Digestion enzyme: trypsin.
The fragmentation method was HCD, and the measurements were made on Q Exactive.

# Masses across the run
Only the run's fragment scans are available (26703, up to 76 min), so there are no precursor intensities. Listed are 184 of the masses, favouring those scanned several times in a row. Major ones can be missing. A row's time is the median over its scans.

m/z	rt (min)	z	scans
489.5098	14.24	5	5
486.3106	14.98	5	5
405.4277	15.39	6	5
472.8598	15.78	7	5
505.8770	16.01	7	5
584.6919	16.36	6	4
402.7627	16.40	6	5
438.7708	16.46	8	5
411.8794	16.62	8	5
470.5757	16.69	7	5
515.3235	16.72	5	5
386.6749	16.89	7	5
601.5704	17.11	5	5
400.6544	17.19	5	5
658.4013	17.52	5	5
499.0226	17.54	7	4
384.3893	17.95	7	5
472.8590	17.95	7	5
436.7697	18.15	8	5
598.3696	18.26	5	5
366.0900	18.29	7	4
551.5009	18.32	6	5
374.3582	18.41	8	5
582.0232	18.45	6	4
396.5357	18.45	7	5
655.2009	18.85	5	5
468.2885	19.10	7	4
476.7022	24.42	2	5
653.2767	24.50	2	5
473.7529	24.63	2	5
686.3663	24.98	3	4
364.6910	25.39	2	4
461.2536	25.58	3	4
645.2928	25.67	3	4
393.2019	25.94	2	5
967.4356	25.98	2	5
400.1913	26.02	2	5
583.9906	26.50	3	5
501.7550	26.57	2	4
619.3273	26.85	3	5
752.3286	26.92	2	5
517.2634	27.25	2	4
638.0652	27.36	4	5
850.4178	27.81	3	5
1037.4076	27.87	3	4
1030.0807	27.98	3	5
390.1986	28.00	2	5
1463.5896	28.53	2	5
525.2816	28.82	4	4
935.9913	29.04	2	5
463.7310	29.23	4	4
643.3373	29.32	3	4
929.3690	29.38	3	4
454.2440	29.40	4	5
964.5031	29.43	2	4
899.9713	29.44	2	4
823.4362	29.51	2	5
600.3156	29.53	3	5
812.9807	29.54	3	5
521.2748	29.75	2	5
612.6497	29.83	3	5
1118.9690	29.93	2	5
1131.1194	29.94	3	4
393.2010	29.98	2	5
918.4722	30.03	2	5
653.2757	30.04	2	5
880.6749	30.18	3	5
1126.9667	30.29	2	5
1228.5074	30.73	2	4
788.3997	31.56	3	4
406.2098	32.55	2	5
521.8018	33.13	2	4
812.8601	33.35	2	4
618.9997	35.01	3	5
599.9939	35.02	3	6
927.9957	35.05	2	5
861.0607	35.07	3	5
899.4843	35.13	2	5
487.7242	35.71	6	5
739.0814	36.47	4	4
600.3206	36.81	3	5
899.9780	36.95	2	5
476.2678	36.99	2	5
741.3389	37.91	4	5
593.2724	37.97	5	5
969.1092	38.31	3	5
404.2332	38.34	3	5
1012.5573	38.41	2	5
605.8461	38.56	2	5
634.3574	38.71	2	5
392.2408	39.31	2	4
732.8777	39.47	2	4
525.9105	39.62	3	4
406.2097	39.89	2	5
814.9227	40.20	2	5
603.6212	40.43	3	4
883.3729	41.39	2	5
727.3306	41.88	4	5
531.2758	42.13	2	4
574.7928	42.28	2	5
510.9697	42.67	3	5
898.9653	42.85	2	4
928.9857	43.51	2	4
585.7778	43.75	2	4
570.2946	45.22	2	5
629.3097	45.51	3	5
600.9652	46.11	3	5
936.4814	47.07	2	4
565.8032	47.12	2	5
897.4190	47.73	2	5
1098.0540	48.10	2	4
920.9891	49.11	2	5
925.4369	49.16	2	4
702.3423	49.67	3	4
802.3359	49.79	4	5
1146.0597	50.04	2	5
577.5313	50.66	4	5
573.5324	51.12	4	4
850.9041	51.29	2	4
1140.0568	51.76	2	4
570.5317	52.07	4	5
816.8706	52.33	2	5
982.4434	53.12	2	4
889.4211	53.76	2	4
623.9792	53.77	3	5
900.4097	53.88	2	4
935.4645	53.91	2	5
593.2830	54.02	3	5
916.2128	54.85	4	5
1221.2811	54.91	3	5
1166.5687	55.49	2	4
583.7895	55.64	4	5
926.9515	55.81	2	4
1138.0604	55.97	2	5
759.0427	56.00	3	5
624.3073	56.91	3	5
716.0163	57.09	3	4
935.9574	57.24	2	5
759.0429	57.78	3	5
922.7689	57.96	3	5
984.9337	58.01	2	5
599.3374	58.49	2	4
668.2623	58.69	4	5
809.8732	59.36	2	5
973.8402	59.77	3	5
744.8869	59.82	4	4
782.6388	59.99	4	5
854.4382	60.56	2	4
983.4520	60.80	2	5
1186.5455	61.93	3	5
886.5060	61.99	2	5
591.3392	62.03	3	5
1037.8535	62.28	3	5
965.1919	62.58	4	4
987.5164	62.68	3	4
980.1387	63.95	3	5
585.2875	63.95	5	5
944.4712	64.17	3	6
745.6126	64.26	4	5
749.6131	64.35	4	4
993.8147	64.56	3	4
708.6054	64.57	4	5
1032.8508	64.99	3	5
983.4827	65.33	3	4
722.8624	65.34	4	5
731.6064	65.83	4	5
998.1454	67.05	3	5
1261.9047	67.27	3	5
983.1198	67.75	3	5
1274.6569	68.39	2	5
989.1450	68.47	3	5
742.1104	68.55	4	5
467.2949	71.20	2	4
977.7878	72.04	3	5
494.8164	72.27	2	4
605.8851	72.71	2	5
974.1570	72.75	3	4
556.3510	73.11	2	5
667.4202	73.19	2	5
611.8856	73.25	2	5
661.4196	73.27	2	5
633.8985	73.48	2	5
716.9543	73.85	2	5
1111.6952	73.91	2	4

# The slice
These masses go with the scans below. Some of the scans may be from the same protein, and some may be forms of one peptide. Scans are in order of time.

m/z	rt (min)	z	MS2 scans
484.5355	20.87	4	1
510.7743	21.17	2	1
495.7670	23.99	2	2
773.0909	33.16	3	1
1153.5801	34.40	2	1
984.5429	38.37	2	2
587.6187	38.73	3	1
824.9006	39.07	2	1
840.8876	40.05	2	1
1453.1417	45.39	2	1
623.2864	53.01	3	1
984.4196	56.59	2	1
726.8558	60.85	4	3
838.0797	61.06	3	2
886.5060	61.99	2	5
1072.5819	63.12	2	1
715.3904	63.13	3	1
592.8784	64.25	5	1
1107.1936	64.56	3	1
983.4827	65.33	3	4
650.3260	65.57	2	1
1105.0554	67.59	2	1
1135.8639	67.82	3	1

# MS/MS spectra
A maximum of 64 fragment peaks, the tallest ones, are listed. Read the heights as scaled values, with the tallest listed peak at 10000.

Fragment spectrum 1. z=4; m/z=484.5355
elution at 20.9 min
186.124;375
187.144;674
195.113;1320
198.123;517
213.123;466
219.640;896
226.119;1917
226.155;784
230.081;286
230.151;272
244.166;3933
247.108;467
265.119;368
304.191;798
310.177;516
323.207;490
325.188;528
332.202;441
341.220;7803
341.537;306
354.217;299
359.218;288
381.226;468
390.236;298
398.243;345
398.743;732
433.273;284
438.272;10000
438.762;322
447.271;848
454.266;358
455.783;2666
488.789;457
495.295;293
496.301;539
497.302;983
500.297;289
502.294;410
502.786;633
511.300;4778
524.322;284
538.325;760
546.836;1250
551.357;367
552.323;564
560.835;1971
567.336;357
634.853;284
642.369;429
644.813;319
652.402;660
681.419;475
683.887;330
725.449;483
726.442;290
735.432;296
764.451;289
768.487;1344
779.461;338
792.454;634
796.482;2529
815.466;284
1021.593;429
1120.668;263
Best candidate: [+57.0215]-TKGRPKAPQVYTIPPPK
Confidence: 25%
Competing matches: TK[+57.0215]GRPKAPQVYTIPPPK - 20%; TKGRPK[+57.0215]APQVYTIPPPK - 20%
Positional isomers that this scan does not fully resolve.
Peak labels under the best match: 186.124 int KG, 195.113 int PP, 198.123 int PQ-CO, 219.640 y4++, 226.119 int PQ, 226.155 y2-H2O, 244.166 y2, 247.108 int YT-H2O, 265.119 int YT, 323.207 y3-H2O, 325.188 int PQV, 341.220 y3, 354.217 b6-H2O++, 390.236 b7-NH3++, 398.743 b7++, 438.272 y4, 438.762 b8-NH3++, 447.271 b8++, 500.297 b4, 502.294 b9-H2O++, 502.786 b9-NH3++, 511.300 b9++, 551.357 y5, 552.323 b10-NH3++, 560.835 b10++, 642.369 b11++, 652.402 y6, 683.887 b12-H2O++, 725.449 b6, 768.487 a7, 779.461 b7-NH3, 796.482 b7, 815.466 y7, 1021.593 b9, 1120.668 b10

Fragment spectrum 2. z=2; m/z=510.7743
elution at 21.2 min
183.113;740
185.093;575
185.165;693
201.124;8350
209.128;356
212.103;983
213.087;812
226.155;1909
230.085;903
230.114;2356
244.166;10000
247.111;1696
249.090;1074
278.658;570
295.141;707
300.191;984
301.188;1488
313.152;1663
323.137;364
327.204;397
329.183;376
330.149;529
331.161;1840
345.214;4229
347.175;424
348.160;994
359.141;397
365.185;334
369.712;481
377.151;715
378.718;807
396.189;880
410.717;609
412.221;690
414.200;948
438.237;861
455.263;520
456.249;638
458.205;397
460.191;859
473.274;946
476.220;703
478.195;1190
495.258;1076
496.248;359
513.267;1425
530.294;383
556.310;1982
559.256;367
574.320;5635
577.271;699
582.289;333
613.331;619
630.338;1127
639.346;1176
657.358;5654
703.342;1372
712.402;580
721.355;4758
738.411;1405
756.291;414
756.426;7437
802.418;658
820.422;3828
Best candidate: SIVM[+15.9949]TQTPK
Confidence: 99%
Peak labels: 183.113 b2-H2O, 201.124 b2, 212.103 int TQ-H2O, 226.155 y2-H2O, 230.114 int TQ, 244.166 y2, 247.111 int VM[+15.9949], 249.090 int M[+15.9949]T, 278.658 y5-H2O++, 300.191 b3, 313.152 int TQT-H2O, 327.204 y3-H2O, 330.149 int VM[+15.9949]T-H2O, 331.161 int TQT, 345.214 y3, 348.160 int VM[+15.9949]T, 359.141 int M[+15.9949]TQ-H2O, 377.151 int M[+15.9949]TQ, 378.718 y7-CH4SO++, 410.717 y7++, 455.263 y4-H2O, 456.249 y4-NH3, 473.274 y4, 476.220 int VM[+15.9949]TQ, 478.195 int M[+15.9949]TQT, 556.310 y5-H2O, 574.320 y5, 657.358 y6-CH4SO, 703.342 y6-H2O, 721.355 y6, 756.426 y7-CH4SO, 802.418 y7-H2O, 820.422 y7

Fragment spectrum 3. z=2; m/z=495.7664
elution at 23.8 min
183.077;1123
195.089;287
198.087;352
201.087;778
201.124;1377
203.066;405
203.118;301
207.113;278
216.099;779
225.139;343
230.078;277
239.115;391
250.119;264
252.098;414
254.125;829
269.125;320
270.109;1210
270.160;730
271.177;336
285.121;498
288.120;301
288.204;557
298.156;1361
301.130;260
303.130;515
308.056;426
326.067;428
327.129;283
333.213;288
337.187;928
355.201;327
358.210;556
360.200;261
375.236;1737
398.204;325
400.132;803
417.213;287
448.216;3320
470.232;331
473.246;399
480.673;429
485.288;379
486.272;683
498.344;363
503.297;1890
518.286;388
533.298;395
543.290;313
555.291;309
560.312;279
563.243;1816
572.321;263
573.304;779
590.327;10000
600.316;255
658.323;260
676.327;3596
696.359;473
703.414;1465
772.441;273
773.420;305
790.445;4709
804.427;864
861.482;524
Best candidate: EASTVQTVR
Confidence: 99%
Peak labels: 183.077 b2-H2O, 201.087 b2, 270.109 b3-H2O, 288.120 b3, 358.210 y3-NH3, 375.236 y3, 485.288 y4-H2O, 486.272 y4-NH3, 503.297 y4, 703.414 y6, 772.441 y7-H2O, 773.420 y7-NH3, 790.445 y7, 861.482 y8

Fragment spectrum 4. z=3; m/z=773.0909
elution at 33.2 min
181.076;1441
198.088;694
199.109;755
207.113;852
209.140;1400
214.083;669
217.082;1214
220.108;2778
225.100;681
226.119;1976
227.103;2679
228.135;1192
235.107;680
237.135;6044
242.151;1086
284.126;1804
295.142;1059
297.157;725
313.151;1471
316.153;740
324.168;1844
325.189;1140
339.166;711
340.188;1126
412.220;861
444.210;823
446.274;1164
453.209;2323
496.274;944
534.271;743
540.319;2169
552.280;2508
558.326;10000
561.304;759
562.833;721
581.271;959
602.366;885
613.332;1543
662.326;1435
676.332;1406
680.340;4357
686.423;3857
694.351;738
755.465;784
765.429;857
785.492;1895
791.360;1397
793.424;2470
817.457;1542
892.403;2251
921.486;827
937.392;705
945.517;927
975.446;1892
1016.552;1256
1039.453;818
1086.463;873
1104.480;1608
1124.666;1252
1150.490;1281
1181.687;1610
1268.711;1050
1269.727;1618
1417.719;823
Best candidate: VHSEVQLQQSGPELVKPGASVK
Confidence: 99%
Peak labels: 199.109 int PE-CO, 209.140 a2, 217.082 int SE, 225.100 int HS, 226.119 int PGA, 227.103 int PE, 228.135 int VQ, 237.135 b2, 242.151 int QL, 284.126 int GPE, 313.151 int PGAS, 316.153 int SEV, 324.168 b3, 340.188 int PEL, 412.220 int PGASV, 444.210 int SEVQ, 453.209 b4, 534.271 b5-H2O, 540.319 y6-H2O, 552.280 b5, 558.326 y6, 562.833 y11++, 662.326 b6-H2O, 680.340 b6, 686.423 y7, 765.429 a7, 785.492 y8, 793.424 b7, 921.486 b8, 1124.666 y11, 1181.687 y12, 1268.711 y13

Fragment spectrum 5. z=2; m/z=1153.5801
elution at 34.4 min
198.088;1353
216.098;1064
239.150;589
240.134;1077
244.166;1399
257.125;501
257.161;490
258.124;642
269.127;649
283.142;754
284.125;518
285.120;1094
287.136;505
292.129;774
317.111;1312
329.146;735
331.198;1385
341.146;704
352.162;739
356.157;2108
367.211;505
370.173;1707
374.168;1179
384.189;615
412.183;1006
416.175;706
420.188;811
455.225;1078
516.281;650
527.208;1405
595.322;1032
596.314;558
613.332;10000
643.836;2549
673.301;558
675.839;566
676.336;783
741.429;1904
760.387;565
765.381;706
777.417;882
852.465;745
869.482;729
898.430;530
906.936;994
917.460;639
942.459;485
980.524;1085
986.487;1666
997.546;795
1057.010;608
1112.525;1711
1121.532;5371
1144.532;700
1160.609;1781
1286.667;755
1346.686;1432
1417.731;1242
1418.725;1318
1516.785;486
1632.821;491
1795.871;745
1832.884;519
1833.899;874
Best candidate: ASQSVSNDVAWYQQKPGQSPK via the M+1 peak
Confidence: 60%
Competing matches: ASQDVSTTVAWYQQKPGQSPK - 25%
The fragments do not clearly separate these candidates.
Peak labels under the best match: 198.088 int SQ-H2O, 216.098 int SQ, 244.166 y2, 257.125 int QQ, 257.161 int QK, 258.124 int AW, 269.127 b3-H2O, 283.142 int PGQ, 287.136 b3, 292.129 int YQ, 317.111 int SND, 329.146 int NDV, 331.198 y3, 356.157 b4-H2O, 370.173 int PGQS, 374.168 b4, 416.175 int VSND, 420.188 int YQQ, 455.225 b5-H2O, 516.281 y5, 595.322 y6-H2O, 596.314 y6-NH3, 613.332 y6, 741.429 y7, 852.465 y8-NH3, 869.482 y8, 980.524 y9-NH3, 997.546 y9, 1160.609 y10, 1346.686 y11, 1417.731 y12, 1418.725 y12 iso1, 1516.785 y13, 1832.884 y16, 1833.899 y16 iso1

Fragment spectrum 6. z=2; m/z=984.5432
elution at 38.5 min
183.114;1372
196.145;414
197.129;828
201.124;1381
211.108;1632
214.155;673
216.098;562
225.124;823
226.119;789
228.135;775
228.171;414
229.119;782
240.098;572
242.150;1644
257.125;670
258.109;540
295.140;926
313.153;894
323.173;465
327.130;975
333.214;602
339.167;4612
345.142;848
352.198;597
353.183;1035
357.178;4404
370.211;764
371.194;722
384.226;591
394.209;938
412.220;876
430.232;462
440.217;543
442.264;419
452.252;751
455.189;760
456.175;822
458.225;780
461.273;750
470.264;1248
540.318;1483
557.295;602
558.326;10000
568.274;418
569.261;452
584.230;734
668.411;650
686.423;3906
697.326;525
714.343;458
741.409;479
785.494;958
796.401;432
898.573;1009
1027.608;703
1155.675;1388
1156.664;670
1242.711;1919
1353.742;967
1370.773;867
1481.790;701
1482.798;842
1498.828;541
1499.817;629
Best candidate: EVQLQQSGAELVKPGASVK
Confidence: 99%
Peak labels: 201.124 a2, 211.108 b2-H2O, 214.155 int QL-CO, 216.098 int QS, 226.119 int PGA, 228.135 int VQ, 228.171 y2-H2O, 229.119 b2, 240.098 int GAE-H2O, 242.150 int QL, 257.125 int QQ, 258.109 int GAE, 313.153 int PGAS, 333.214 y3, 339.167 b3-H2O, 345.142 int SGAE, 357.178 b3, 370.211 int QLQ, 371.194 int GAEL, 412.220 int PGASV, 442.264 a4, 452.252 b4-H2O, 461.273 y5, 470.264 b4, 540.318 y6-H2O, 558.326 y6, 668.411 y7-H2O, 686.423 y7, 741.409 y15-NH3++, 785.494 y8, 898.573 y9, 1027.608 y10, 1155.675 y12, 1242.711 y13, 1353.742 y14-NH3, 1370.773 y14, 1481.790 y15-NH3, 1482.798 y15-NH3 iso1, 1498.828 y15

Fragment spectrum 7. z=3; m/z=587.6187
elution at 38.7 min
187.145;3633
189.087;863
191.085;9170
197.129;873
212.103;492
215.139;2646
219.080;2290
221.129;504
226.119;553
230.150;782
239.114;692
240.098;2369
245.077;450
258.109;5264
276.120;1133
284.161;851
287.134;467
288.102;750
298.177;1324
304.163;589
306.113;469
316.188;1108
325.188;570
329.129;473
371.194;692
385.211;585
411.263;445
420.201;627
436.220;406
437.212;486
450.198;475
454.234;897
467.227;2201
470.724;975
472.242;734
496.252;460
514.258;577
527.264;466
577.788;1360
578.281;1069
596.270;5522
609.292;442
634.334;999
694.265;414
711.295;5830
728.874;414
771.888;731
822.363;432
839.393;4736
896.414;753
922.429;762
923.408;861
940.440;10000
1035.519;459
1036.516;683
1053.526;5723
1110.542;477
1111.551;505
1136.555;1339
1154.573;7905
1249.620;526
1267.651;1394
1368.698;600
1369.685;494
Best candidate: SMSSTLTLTKDEYER
Confidence: 99%
Peak labels: 187.145 int TL-CO, 189.087 int ST, 191.085 a2, 197.129 int TL-H2O, 215.139 int TL, 219.080 b2, 230.150 int TK, 245.077 int DE, 258.109 int SST-H2O, 276.120 int SST, 287.134 y2-NH3, 288.102 b3-H2O, 298.177 int TLT-H2O, 304.163 y2, 306.113 b3, 316.188 int TLT, 420.201 y6++, 450.198 y3-NH3, 467.227 y3, 470.724 y7++, 527.264 y8++, 577.788 y9++, 596.270 y4, 634.334 y10++, 694.265 y5-NH3, 711.295 y5, 771.888 y13++, 822.363 y6-NH3, 839.393 y6, 922.429 y7-H2O, 923.408 y7-NH3, 940.440 y7, 1035.519 y8-H2O, 1053.526 y8, 1136.555 y9-H2O, 1154.573 y9, 1267.651 y10, 1368.698 y11

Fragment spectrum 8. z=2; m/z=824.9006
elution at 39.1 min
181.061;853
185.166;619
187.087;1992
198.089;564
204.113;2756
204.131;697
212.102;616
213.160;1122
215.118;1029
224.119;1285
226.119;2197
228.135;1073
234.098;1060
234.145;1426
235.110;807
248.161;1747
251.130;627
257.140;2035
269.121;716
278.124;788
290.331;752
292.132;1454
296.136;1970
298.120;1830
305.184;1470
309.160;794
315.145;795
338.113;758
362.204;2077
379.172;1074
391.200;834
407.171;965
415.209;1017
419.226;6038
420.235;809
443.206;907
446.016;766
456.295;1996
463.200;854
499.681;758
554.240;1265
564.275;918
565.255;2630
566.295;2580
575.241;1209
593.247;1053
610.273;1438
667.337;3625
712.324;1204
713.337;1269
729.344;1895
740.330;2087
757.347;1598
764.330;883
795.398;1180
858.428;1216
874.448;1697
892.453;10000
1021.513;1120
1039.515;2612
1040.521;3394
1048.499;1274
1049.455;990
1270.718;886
Best candidate: WQGTHFPQTFGGGTK
Confidence: 99%
Peak labels: 226.119 int PQ, 248.161 y2, 278.124 int GTH-H2O, 296.136 int GTH, 298.120 b2-NH3, 305.184 y3, 315.145 b2, 362.204 y4, 419.226 y5, 443.206 int GTHF, 566.295 y6, 593.247 b5-NH3, 610.273 b5, 667.337 y7, 729.344 a6, 740.330 b6-NH3, 757.347 b6, 795.398 y8, 874.448 y9-H2O, 892.453 y9, 1021.513 y10-H2O, 1039.515 y10, 1040.521 y10 iso1

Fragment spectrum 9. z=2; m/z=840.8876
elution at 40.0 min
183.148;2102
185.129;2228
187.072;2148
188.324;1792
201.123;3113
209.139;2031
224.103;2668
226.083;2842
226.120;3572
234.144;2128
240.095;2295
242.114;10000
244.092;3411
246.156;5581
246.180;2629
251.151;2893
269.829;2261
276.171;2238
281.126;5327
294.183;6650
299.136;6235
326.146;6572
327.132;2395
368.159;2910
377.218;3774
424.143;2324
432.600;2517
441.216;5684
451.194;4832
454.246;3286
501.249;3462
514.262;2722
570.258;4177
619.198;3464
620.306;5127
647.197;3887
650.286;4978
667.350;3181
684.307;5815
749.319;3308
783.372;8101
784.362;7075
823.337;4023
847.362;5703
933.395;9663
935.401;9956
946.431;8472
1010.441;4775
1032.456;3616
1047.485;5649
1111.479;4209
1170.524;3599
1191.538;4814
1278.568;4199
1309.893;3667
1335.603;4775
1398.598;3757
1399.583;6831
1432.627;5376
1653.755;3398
Best candidate: IAPGSGSTYYNEM[+15.9949]FK
Confidence: 99%
Peak labels: 185.129 b2, 276.171 y2-H2O, 294.183 y2, 377.218 y3-CH4SO, 441.216 y3, 570.258 y4, 620.306 y5-CH4SO, 684.307 y5, 783.372 y6-CH4SO, 847.362 y6, 946.431 y7-CH4SO, 1010.441 y7, 1047.485 y8-CH4SO, 1111.479 y8, 1191.538 y10-CH4SO, 1278.568 y11-CH4SO, 1399.583 y12

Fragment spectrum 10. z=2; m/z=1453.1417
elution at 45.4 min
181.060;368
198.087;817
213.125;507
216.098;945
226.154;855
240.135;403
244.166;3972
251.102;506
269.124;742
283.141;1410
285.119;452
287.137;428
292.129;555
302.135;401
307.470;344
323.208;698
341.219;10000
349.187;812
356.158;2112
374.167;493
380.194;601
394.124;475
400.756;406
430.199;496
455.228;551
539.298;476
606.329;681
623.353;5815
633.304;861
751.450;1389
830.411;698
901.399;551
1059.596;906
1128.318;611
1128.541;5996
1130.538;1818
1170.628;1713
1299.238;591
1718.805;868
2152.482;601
Best candidate: ASQSVDYDGDSYM[+15.9949]NWYQQKPGQPPK
Confidence: 90%
Peak labels: 198.087 int SQ-H2O, 216.098 int SQ, 226.154 y2-H2O, 244.166 y2, 251.102 int SY, 269.124 b3-H2O, 283.141 int PGQ, 287.137 b3, 292.129 int YQ, 302.135 int SVD, 323.208 y3-H2O, 341.219 y3, 356.158 b4-H2O, 374.167 b4, 380.194 int PGQP, 394.124 int DYD, 455.228 b5-H2O, 606.329 y6-NH3, 623.353 y6, 751.450 y7, 1170.628 y10

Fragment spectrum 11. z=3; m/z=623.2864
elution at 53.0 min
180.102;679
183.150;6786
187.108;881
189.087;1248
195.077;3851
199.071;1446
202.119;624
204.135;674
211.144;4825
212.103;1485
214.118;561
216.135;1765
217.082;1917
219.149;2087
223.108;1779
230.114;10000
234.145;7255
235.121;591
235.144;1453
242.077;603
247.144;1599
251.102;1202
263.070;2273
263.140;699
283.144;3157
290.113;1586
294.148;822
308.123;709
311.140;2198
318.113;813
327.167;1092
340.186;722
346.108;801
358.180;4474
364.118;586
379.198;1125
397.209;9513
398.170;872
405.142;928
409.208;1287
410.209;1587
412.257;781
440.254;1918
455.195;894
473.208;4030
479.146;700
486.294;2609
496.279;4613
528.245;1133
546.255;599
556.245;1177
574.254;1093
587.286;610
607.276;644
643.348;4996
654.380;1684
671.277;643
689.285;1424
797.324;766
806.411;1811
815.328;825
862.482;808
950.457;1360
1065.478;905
Best candidate: TQPIM[+15.9949]DTDGSYFVYSK
Confidence: 99%
Peak labels: 202.119 a2, 212.103 b2-H2O, 216.135 y2-H2O, 230.114 b2, 234.145 y2, 290.113 int GSY-H2O, 308.123 int GSY, 327.167 b3, 346.108 int M[+15.9949]DT-H2O, 358.180 int PIM[+15.9949], 364.118 int M[+15.9949]DT, 379.198 y3-H2O, 397.209 y3, 398.170 int SYF, 410.209 int YFV, 412.257 a4, 440.254 b4, 455.195 int GSYF, 473.208 int PIM[+15.9949]D, 479.146 int M[+15.9949]DTD, 496.279 y4, 574.254 int PIM[+15.9949]DT, 587.286 b5, 643.348 y5, 689.285 int PIM[+15.9949]DTD, 806.411 y6, 950.457 y8

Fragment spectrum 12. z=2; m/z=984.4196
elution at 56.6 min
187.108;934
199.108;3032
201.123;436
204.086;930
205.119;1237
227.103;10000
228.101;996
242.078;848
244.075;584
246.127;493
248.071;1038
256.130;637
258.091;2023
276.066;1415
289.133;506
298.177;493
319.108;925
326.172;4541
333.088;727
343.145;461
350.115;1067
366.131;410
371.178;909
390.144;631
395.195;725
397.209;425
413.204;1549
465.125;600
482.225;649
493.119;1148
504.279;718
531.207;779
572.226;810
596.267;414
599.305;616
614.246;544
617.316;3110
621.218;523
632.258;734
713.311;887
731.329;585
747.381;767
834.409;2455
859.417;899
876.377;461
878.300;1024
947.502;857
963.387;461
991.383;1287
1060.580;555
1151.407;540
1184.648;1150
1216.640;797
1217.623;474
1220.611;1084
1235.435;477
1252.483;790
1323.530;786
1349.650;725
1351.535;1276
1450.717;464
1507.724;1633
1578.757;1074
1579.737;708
Best candidate: DC[+57.0215]GC[+57.0215]KPC[+57.0215]IC[+57.0215]TVPEVSSV
Confidence: 99%
Peak labels: 187.108 y2-H2O, 205.119 y2, 248.071 a2, 276.066 b2, 298.177 int TVP, 326.172 int VPE, 333.088 b3, 371.178 int PC[+57.0215]I, 413.204 int PEVS, 465.125 a4, 493.119 b4, 531.207 int PC[+57.0215]IC[+57.0215], 599.305 y6-H2O, 617.316 y6, 621.218 b5, 632.258 int PC[+57.0215]IC[+57.0215]T, 731.329 int PC[+57.0215]IC[+57.0215]TV, 878.300 b7, 963.387 a8, 991.383 b8, 1151.407 b9, 1235.435 b10-NH3, 1323.530 a11, 1351.535 b11

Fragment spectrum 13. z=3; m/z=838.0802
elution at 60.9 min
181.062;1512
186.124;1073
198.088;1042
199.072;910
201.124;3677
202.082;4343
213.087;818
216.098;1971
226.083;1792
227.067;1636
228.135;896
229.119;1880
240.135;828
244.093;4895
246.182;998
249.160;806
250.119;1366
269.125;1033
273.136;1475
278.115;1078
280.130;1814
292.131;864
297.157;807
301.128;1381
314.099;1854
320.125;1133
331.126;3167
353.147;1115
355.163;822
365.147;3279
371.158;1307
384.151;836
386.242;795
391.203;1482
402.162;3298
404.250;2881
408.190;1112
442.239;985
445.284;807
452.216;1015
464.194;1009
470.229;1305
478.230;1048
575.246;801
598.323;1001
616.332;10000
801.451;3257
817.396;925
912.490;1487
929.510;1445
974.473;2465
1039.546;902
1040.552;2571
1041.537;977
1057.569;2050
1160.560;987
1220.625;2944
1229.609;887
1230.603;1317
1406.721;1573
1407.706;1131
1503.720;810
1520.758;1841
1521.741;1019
Best candidate: ASQDISNYLNWYQQK[+57.0215]PDGTVK
Confidence: 90%
Peak labels: 246.182 y2, 269.125 b3-H2O, 331.126 int SQD, 365.147 int SNY, 371.158 int PDGT, 384.151 b4-H2O, 386.242 y4-H2O, 402.162 b4, 404.250 y4, 464.194 int NWY, 470.229 int PDGTV, 478.230 int ISNY, 598.323 y6-H2O, 616.332 y6, 801.451 y7, 912.490 y8-NH3, 929.510 y8, 1040.552 y9-NH3, 1057.569 y9, 1220.625 y10, 1406.721 y11, 1503.720 y12-NH3, 1520.758 y12

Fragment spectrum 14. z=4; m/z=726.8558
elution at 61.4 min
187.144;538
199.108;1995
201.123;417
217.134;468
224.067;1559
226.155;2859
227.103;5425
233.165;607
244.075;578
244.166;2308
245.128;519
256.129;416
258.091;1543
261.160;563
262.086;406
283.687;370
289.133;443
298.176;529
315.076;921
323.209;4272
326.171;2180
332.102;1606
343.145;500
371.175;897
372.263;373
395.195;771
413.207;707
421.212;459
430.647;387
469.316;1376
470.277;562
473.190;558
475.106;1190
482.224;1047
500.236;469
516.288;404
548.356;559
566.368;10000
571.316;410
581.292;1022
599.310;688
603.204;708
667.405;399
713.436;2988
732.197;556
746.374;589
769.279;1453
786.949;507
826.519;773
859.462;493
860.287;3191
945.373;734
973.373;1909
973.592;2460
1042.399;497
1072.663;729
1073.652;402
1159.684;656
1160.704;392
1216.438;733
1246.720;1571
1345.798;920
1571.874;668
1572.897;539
Best candidate: D[-18.0106]C[+57.0215]GC[+57.0215]KPC[+57.0215]IC[+57.0215]TVPEVSSVFIFPPKPK
Confidence: 90%
Peak labels: 199.108 int PE-CO, 201.123 int TV, 217.134 int FP-CO, 226.155 y2-H2O, 227.103 int PE, 233.165 int FI-CO, 244.075 int C[+57.0215]T-H2O, 244.166 y2, 245.128 int FP, 258.091 int PC[+57.0215], 261.160 int FI, 262.086 int C[+57.0215]T, 283.687 y5++, 289.133 int C[+57.0215]K, 298.176 int TVP, 315.076 b3, 323.209 int PPK, 326.171 int VPE, 371.175 int PC[+57.0215]I, 372.263 y3, 413.207 int PEVS, 421.212 int SSVF, 430.647 b7++, 469.316 y4, 470.277 int FPPK, 475.106 b4, 500.236 int PEVSS, 566.368 y5, 603.204 b5, 713.436 y6, 826.519 y7, 860.287 b7, 945.373 a8, 973.373 b8, 973.592 y8, 1072.663 y9, 1159.684 y10, 1216.438 b10-H2O, 1246.720 y11, 1345.798 y12, 1571.874 y14

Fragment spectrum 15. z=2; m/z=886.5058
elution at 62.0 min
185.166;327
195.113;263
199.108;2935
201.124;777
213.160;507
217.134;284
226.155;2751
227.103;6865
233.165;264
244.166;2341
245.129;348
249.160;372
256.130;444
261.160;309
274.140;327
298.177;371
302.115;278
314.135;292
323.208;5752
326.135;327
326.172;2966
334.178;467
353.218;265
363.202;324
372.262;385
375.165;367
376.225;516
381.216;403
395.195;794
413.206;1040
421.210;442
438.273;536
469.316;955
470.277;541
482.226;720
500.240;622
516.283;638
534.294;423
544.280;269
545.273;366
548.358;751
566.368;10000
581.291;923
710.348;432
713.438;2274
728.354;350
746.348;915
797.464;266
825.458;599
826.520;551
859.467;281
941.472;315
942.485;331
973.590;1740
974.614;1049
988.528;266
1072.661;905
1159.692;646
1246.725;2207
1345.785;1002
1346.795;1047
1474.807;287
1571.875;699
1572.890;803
Against scan 14, the neutral mass is about 1132.40 Da lighter. Shared peaks include that scan's y6, y7, y8, y9, y10, y11, y12 and y14.
Best candidate: TVPEVSSVFIFPPKPK
Confidence: 99%
Peak labels: 201.124 b2, 226.155 y2-H2O, 244.166 y2, 256.130 int VSS-H2O, 274.140 int VSS, 298.177 b3, 323.208 int PPK, 326.172 int VPE, 334.178 int SVF, 372.262 y3, 413.206 int PEVS, 421.210 int SSVF, 469.316 y4, 470.277 int FPPK, 500.240 int PEVSS, 566.368 y5, 713.438 y6, 826.520 y7, 973.590 y8, 1072.661 y9, 1159.692 y10, 1246.725 y11, 1345.785 y12, 1346.795 y12 iso1, 1571.875 y14, 1572.890 y14 iso1

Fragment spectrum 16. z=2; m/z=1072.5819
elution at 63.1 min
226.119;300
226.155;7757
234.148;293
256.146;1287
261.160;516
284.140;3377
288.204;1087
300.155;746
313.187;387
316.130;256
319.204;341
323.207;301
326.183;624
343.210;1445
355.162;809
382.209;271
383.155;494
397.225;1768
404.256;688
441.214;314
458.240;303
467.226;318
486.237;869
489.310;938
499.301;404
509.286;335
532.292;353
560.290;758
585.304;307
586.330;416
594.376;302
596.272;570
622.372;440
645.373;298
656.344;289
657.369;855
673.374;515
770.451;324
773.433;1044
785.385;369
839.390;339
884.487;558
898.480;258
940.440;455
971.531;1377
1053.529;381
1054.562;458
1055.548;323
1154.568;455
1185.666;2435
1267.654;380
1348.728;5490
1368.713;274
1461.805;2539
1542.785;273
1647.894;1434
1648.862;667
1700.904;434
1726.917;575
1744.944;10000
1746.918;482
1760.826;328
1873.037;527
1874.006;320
Best candidate: SSPKPWIYLTSNLASGVPAR
Confidence: 99%
Peak labels: 226.155 int PK, 256.146 int PW-CO, 284.140 int PW, 313.187 int SPK, 323.207 int PKP, 326.183 y3-NH3, 343.210 y3, 382.209 b4-H2O, 397.225 int PWI, 499.301 y5, 509.286 int PKPW, 560.290 int PWIY, 586.330 y6, 622.372 int PKPWI, 657.369 y7, 673.374 int PWIYL, 770.451 y8, 884.487 y9, 971.531 y10, 1054.562 b9-H2O, 1055.548 b9-NH3, 1185.666 y12, 1348.728 y13, 1461.805 y14, 1647.894 y15, 1726.917 y16-H2O, 1744.944 y16, 1873.037 y17

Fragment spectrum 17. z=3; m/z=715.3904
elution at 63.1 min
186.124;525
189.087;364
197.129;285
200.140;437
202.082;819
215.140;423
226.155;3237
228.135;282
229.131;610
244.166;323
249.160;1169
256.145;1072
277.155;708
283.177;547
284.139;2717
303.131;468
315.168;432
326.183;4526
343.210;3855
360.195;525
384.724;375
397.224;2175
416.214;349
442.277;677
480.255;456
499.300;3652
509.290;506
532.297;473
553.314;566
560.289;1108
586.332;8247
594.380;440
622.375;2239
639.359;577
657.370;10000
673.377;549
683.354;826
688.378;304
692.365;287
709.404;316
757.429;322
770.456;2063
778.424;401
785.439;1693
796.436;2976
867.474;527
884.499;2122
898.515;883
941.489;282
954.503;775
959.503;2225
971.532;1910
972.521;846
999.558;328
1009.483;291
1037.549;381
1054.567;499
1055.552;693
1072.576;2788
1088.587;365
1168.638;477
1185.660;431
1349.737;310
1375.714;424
Same neutral mass as scan 16, in a different charge state and at about the same time. Shared peaks include scan 16's y3, y5, y6, y7, y8, y9, y10 and y12.
Best candidate: SSPKPWIYLTSNLASGVPAR
Confidence: 99%
Peak labels: 189.087 int TS, 197.129 int VP, 200.140 int NL-CO, 202.082 int SN, 215.140 int LT, 226.155 int PK, 228.135 int NL, 229.131 y2-NH3, 249.160 int IY-CO, 256.145 int PW-CO, 277.155 int IY, 284.139 int PW, 303.131 int TSN, 315.168 int SNL, 326.183 y3-NH3, 343.210 y3, 397.224 int PWI, 416.214 int LTSN, 442.277 y4, 480.255 b8++, 499.300 y5, 509.290 int PKPW, 560.289 int PWIY, 586.332 y6, 622.375 int PKPWI, 639.359 y7-H2O, 657.370 y7, 673.377 int PWIYL, 683.354 b6, 770.456 y8, 778.424 b7-H2O, 785.439 int PKPWIY, 796.436 b7, 867.474 y9-NH3, 884.499 y9, 941.489 b8-H2O, 954.503 y10-NH3, 959.503 b8, 971.532 y10, 1054.567 b9-H2O, 1055.552 b9-NH3, 1072.576 b9, 1168.638 y12-NH3, 1185.660 y12

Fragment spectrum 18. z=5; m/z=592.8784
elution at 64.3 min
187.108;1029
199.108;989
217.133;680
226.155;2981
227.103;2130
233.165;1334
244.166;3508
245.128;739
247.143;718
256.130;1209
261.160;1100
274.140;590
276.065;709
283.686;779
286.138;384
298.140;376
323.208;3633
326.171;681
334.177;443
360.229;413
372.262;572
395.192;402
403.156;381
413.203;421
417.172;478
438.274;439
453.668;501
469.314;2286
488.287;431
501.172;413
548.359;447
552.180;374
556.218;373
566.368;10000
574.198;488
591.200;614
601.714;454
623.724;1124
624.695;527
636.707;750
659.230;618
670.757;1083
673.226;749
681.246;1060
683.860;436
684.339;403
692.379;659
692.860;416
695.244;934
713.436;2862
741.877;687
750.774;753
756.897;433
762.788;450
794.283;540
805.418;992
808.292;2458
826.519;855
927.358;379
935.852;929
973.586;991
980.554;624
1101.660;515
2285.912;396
Best candidate: DC[+57.0215]GC[+57.0215]KPC[+57.0215]IC[+57.0215]TVPEVSSVFIFPPKPK + a potassium ion in place of a proton (+37.956 Da) (site open)
Confidence: 40%
Peak labels: 187.108 int VS, 217.133 int FP-CO, 226.155 y2-H2O, 233.165 int FI-CO, 244.166 y2, 245.128 int FP, 247.143 int VF, 256.130 int VSS-H2O, 261.160 int FI, 274.140 int VSS, 276.065 b2, 283.686 y5++, 323.208 int PPK, 334.177 int SVF, 360.229 int VFI, 372.262 y3, 469.314 y4, 566.368 y5, 713.436 y6, 756.897 y13++, 805.418 y14++, 808.292 b13++, 826.519 y7, 935.852 b16-H2O++, 973.586 y8

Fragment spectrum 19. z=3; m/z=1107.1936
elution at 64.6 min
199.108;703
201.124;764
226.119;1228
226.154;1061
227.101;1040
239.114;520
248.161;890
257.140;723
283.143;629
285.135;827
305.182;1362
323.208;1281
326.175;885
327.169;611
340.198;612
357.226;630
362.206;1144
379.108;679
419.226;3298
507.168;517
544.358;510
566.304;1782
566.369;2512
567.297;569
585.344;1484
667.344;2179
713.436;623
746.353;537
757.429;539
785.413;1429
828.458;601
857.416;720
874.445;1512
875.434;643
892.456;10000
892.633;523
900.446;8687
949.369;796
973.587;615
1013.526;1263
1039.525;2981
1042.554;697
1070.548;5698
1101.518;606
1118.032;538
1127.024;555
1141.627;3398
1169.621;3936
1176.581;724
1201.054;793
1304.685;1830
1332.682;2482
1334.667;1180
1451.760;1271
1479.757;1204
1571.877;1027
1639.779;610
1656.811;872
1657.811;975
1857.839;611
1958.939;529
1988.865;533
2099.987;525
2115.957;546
Relative to scan 8, the neutral mass is about 1670.77 Da heavier. Shared peaks include scan 8's y2, y3, y4, y5, y6, y7, y9 and y10.
Best candidate: ISRVEAEDLGVYYC[+57.0215]W[+15.9949]QGTHFPQTFGGGTK
Confidence: 70%
Peak labels: 201.124 b2, 226.119 int PQ, 239.114 int TH, 248.161 y2, 257.140 int HF-CO, 285.135 int HF, 305.182 y3, 327.169 int PQT, 340.198 b3-NH3, 357.226 b3, 362.206 y4, 419.226 y5, 566.304 y6, 585.344 b5, 667.344 y7, 757.429 a7, 785.413 b7, 874.445 y9-H2O, 875.434 y9-NH3, 892.456 y9, 900.446 b8, 1013.526 b9, 1039.525 y10, 1042.554 a10, 1070.548 b10, 1101.518 precursor-NH3+++, 1141.627 a11, 1169.621 b11, 1176.581 y11, 1304.685 a12, 1332.682 b12, 1334.667 y13, 1857.839 b15

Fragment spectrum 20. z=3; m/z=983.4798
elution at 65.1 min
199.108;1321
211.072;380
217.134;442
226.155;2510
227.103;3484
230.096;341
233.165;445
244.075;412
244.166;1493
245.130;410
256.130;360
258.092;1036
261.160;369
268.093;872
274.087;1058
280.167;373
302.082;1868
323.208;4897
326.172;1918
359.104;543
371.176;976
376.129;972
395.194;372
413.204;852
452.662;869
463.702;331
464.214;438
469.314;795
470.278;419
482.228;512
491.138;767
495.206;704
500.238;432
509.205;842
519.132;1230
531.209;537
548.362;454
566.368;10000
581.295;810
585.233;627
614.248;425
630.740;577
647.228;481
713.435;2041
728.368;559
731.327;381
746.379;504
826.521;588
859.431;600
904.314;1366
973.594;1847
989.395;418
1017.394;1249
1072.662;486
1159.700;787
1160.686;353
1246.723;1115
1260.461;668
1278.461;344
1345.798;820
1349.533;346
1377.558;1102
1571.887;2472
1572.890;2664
Against scan 14, the neutral mass is about 44.02 Da heavier. The peaks in common include scan 14's y6, y7, y8, y9, y10, y11, y12 and y14. Shifted by that mass, divided by the ion's charge: scan 14's b3 to 359.104, b4 to 519.132, b5 to 647.228, b7 to 904.314, b7++ to 452.662.
Best candidate: [+26.0157]-DC[+57.0215]GC[+57.0215]KPC[+57.0215]IC[+57.0215]TVPEVSSVFIFPPKPK
Confidence: 90%
Peak labels: 199.108 int PE-CO, 217.134 int FP-CO, 226.155 y2-H2O, 227.103 int PE, 230.096 int PC[+57.0215]-CO, 233.165 int FI-CO, 244.166 y2, 245.130 int FP, 258.092 int PC[+57.0215], 261.160 int FI, 274.087 a2, 302.082 b2, 323.208 int PPK, 326.172 int VPE, 359.104 b3, 371.176 int PC[+57.0215]I, 413.204 int PEVS, 452.662 b7++, 469.314 y4, 470.278 int FPPK, 491.138 a4, 500.238 int PEVSS, 509.205 b8++, 519.132 b4, 531.209 int PC[+57.0215]IC[+57.0215], 566.368 y5, 630.740 b10-H2O++, 647.228 b5, 713.435 y6, 731.327 int PC[+57.0215]IC[+57.0215]TV, 826.521 y7, 904.314 b7, 973.594 y8, 1017.394 b8, 1072.662 y9, 1159.700 y10, 1246.723 y11, 1260.461 b10-H2O, 1278.461 b10, 1345.798 y12, 1377.558 b11, 1571.887 y14, 1572.890 y14 iso1

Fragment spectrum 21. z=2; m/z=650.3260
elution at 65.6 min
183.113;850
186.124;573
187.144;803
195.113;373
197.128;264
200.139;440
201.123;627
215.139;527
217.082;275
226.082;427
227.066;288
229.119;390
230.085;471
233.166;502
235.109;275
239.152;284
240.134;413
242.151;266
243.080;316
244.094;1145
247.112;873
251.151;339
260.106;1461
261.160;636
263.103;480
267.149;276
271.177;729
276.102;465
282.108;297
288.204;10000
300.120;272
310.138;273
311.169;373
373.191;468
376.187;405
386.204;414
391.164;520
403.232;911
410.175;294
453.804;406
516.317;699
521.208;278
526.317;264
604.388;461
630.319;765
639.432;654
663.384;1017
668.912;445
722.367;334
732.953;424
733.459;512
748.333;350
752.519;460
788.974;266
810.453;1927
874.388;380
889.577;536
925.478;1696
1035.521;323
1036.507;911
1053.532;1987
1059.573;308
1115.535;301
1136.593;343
Best candidate: VM[+15.9949]QDFFIDLR
Confidence: 99%
Peak labels: 183.113 b2-CH4SO, 201.123 int ID-CO, 229.119 int ID, 233.166 int FI-CO, 235.109 int DF-CO, 244.094 int QD, 247.112 b2, 261.160 int FI, 263.103 int DF, 271.177 y2-NH3, 276.102 int M[+15.9949]Q, 288.204 y2, 376.187 int FID, 386.204 y3-NH3, 391.164 int QDF, 403.232 y3, 410.175 int DFF, 516.317 y4, 663.384 y5, 810.453 y6, 925.478 y7, 1035.521 y8-H2O, 1036.507 y8-NH3, 1053.532 y8

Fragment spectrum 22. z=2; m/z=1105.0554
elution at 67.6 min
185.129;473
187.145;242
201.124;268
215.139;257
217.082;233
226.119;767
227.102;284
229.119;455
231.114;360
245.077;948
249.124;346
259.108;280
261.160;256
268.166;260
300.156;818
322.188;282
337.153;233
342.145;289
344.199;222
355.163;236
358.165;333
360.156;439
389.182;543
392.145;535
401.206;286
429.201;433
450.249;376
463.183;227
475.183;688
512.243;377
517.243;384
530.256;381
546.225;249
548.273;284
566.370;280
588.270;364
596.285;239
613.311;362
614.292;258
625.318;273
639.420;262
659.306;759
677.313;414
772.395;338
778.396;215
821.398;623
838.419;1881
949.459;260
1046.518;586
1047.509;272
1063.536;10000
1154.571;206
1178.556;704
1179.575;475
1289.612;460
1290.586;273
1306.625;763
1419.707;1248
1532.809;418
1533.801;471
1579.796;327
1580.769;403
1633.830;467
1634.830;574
Best candidate: ALDEFTIIQDPQPQYQFR
Confidence: 99%
Peak labels: 185.129 b2, 187.145 int TI-CO, 201.124 int LD-CO, 215.139 int TI, 217.082 int DE-CO, 226.119 int PQ, 229.119 int LD, 231.114 int FT-H2O, 245.077 int DE, 249.124 int FT, 300.156 b3, 322.188 y2, 358.165 int LDE, 389.182 int PQY, 392.145 int DEF, 401.206 a4, 429.201 b4, 450.249 y3, 517.243 int QPQY, 596.285 y4-NH3, 613.311 y4, 614.292 int PQPQY, 659.306 b6-H2O, 677.313 b6, 772.395 b7-H2O, 821.398 y6-NH3, 838.419 y6, 949.459 y7-NH3, 1046.518 y8-NH3, 1063.536 y8, 1178.556 y9, 1289.612 y10-NH3, 1306.625 y10, 1419.707 y11, 1532.809 y12, 1533.801 y12 iso1, 1633.830 y13, 1634.830 y13 iso1

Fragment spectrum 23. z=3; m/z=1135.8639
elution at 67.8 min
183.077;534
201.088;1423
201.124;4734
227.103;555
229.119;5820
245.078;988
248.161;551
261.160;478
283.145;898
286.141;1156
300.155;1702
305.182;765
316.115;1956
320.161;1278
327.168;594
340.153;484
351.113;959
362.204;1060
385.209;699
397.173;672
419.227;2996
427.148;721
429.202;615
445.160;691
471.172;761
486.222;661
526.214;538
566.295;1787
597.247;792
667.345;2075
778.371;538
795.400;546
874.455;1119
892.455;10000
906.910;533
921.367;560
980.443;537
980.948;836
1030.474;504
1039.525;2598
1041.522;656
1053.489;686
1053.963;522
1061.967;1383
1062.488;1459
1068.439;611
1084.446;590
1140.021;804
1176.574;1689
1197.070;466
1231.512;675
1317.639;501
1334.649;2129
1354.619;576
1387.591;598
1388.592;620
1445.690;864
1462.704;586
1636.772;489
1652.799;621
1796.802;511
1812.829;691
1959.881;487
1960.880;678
Best candidate: ISRVEAEDVGVYYC[+57.0215]MQQREYPYTFGGGTK via the M+2 peak
Confidence: 65%
Competing matches: ISRVEAEDVGVYYC[+57.0215]MQ[+0.9840]QREYPYTFGGGTK via the M+1 peak - 10%; ISRVEAEDVGVYYC[+57.0215]MQQ[+0.9840]REYPYTFGGGTK via the M+1 peak - 10%
Either deamidation, or the instrument picked a heavier isotope.
Peak labels under the best match: 201.124 b2, 248.161 y2, 300.155 int VEA, 305.182 y3, 316.115 int AED, 320.161 int GVY, 362.204 y4, 419.227 y5, 429.202 int VEAE, 445.160 int EAED, 566.295 y6, 667.345 y7

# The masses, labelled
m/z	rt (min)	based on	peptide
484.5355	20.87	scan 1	[+57.0215]-TKGRPKAPQVYTIPPPK (only a guess)
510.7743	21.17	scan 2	SIVM[+15.9949]TQTPK
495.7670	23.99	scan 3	EASTVQTVR
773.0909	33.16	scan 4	VHSEVQLQQSGPELVKPGASVK
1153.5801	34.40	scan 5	ASQSVSNDVAWYQQKPGQSPK via the M+1 peak (uncertain)
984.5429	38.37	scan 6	EVQLQQSGAELVKPGASVK
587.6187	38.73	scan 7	SMSSTLTLTKDEYER
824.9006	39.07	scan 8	WQGTHFPQTFGGGTK
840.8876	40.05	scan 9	IAPGSGSTYYNEM[+15.9949]FK
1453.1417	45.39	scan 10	ASQSVDYDGDSYM[+15.9949]NWYQQKPGQPPK
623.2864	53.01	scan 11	TQPIM[+15.9949]DTDGSYFVYSK
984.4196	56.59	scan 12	DC[+57.0215]GC[+57.0215]KPC[+57.0215]IC[+57.0215]TVPEVSSV
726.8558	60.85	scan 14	D[-18.0106]C[+57.0215]GC[+57.0215]KPC[+57.0215]IC[+57.0215]TVPEVSSVFIFPPKPK
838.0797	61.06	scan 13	ASQDISNYLNWYQQK[+57.0215]PDGTVK
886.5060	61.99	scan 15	TVPEVSSVFIFPPKPK
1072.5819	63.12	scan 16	SSPKPWIYLTSNLASGVPAR
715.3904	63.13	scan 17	SSPKPWIYLTSNLASGVPAR
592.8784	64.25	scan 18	DC[+57.0215]GC[+57.0215]KPC[+57.0215]IC[+57.0215]TVPEVSSVFIFPPKPK, carrying a potassium ion in place of a proton (+37.956 Da) at an undetermined site (only a guess)
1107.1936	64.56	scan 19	ISRVEAEDLGVYYC[+57.0215]W[+15.9949]QGTHFPQTFGGGTK (uncertain)
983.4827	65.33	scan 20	[+26.0157]-DC[+57.0215]GC[+57.0215]KPC[+57.0215]IC[+57.0215]TVPEVSSVFIFPPKPK
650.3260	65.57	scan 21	VM[+15.9949]QDFFIDLR
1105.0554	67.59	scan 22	ALDEFTIIQDPQPQYQFR
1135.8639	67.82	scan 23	ISRVEAEDVGVYYC[+57.0215]MQQREYPYTFGGGTK via the M+2 peak (uncertain)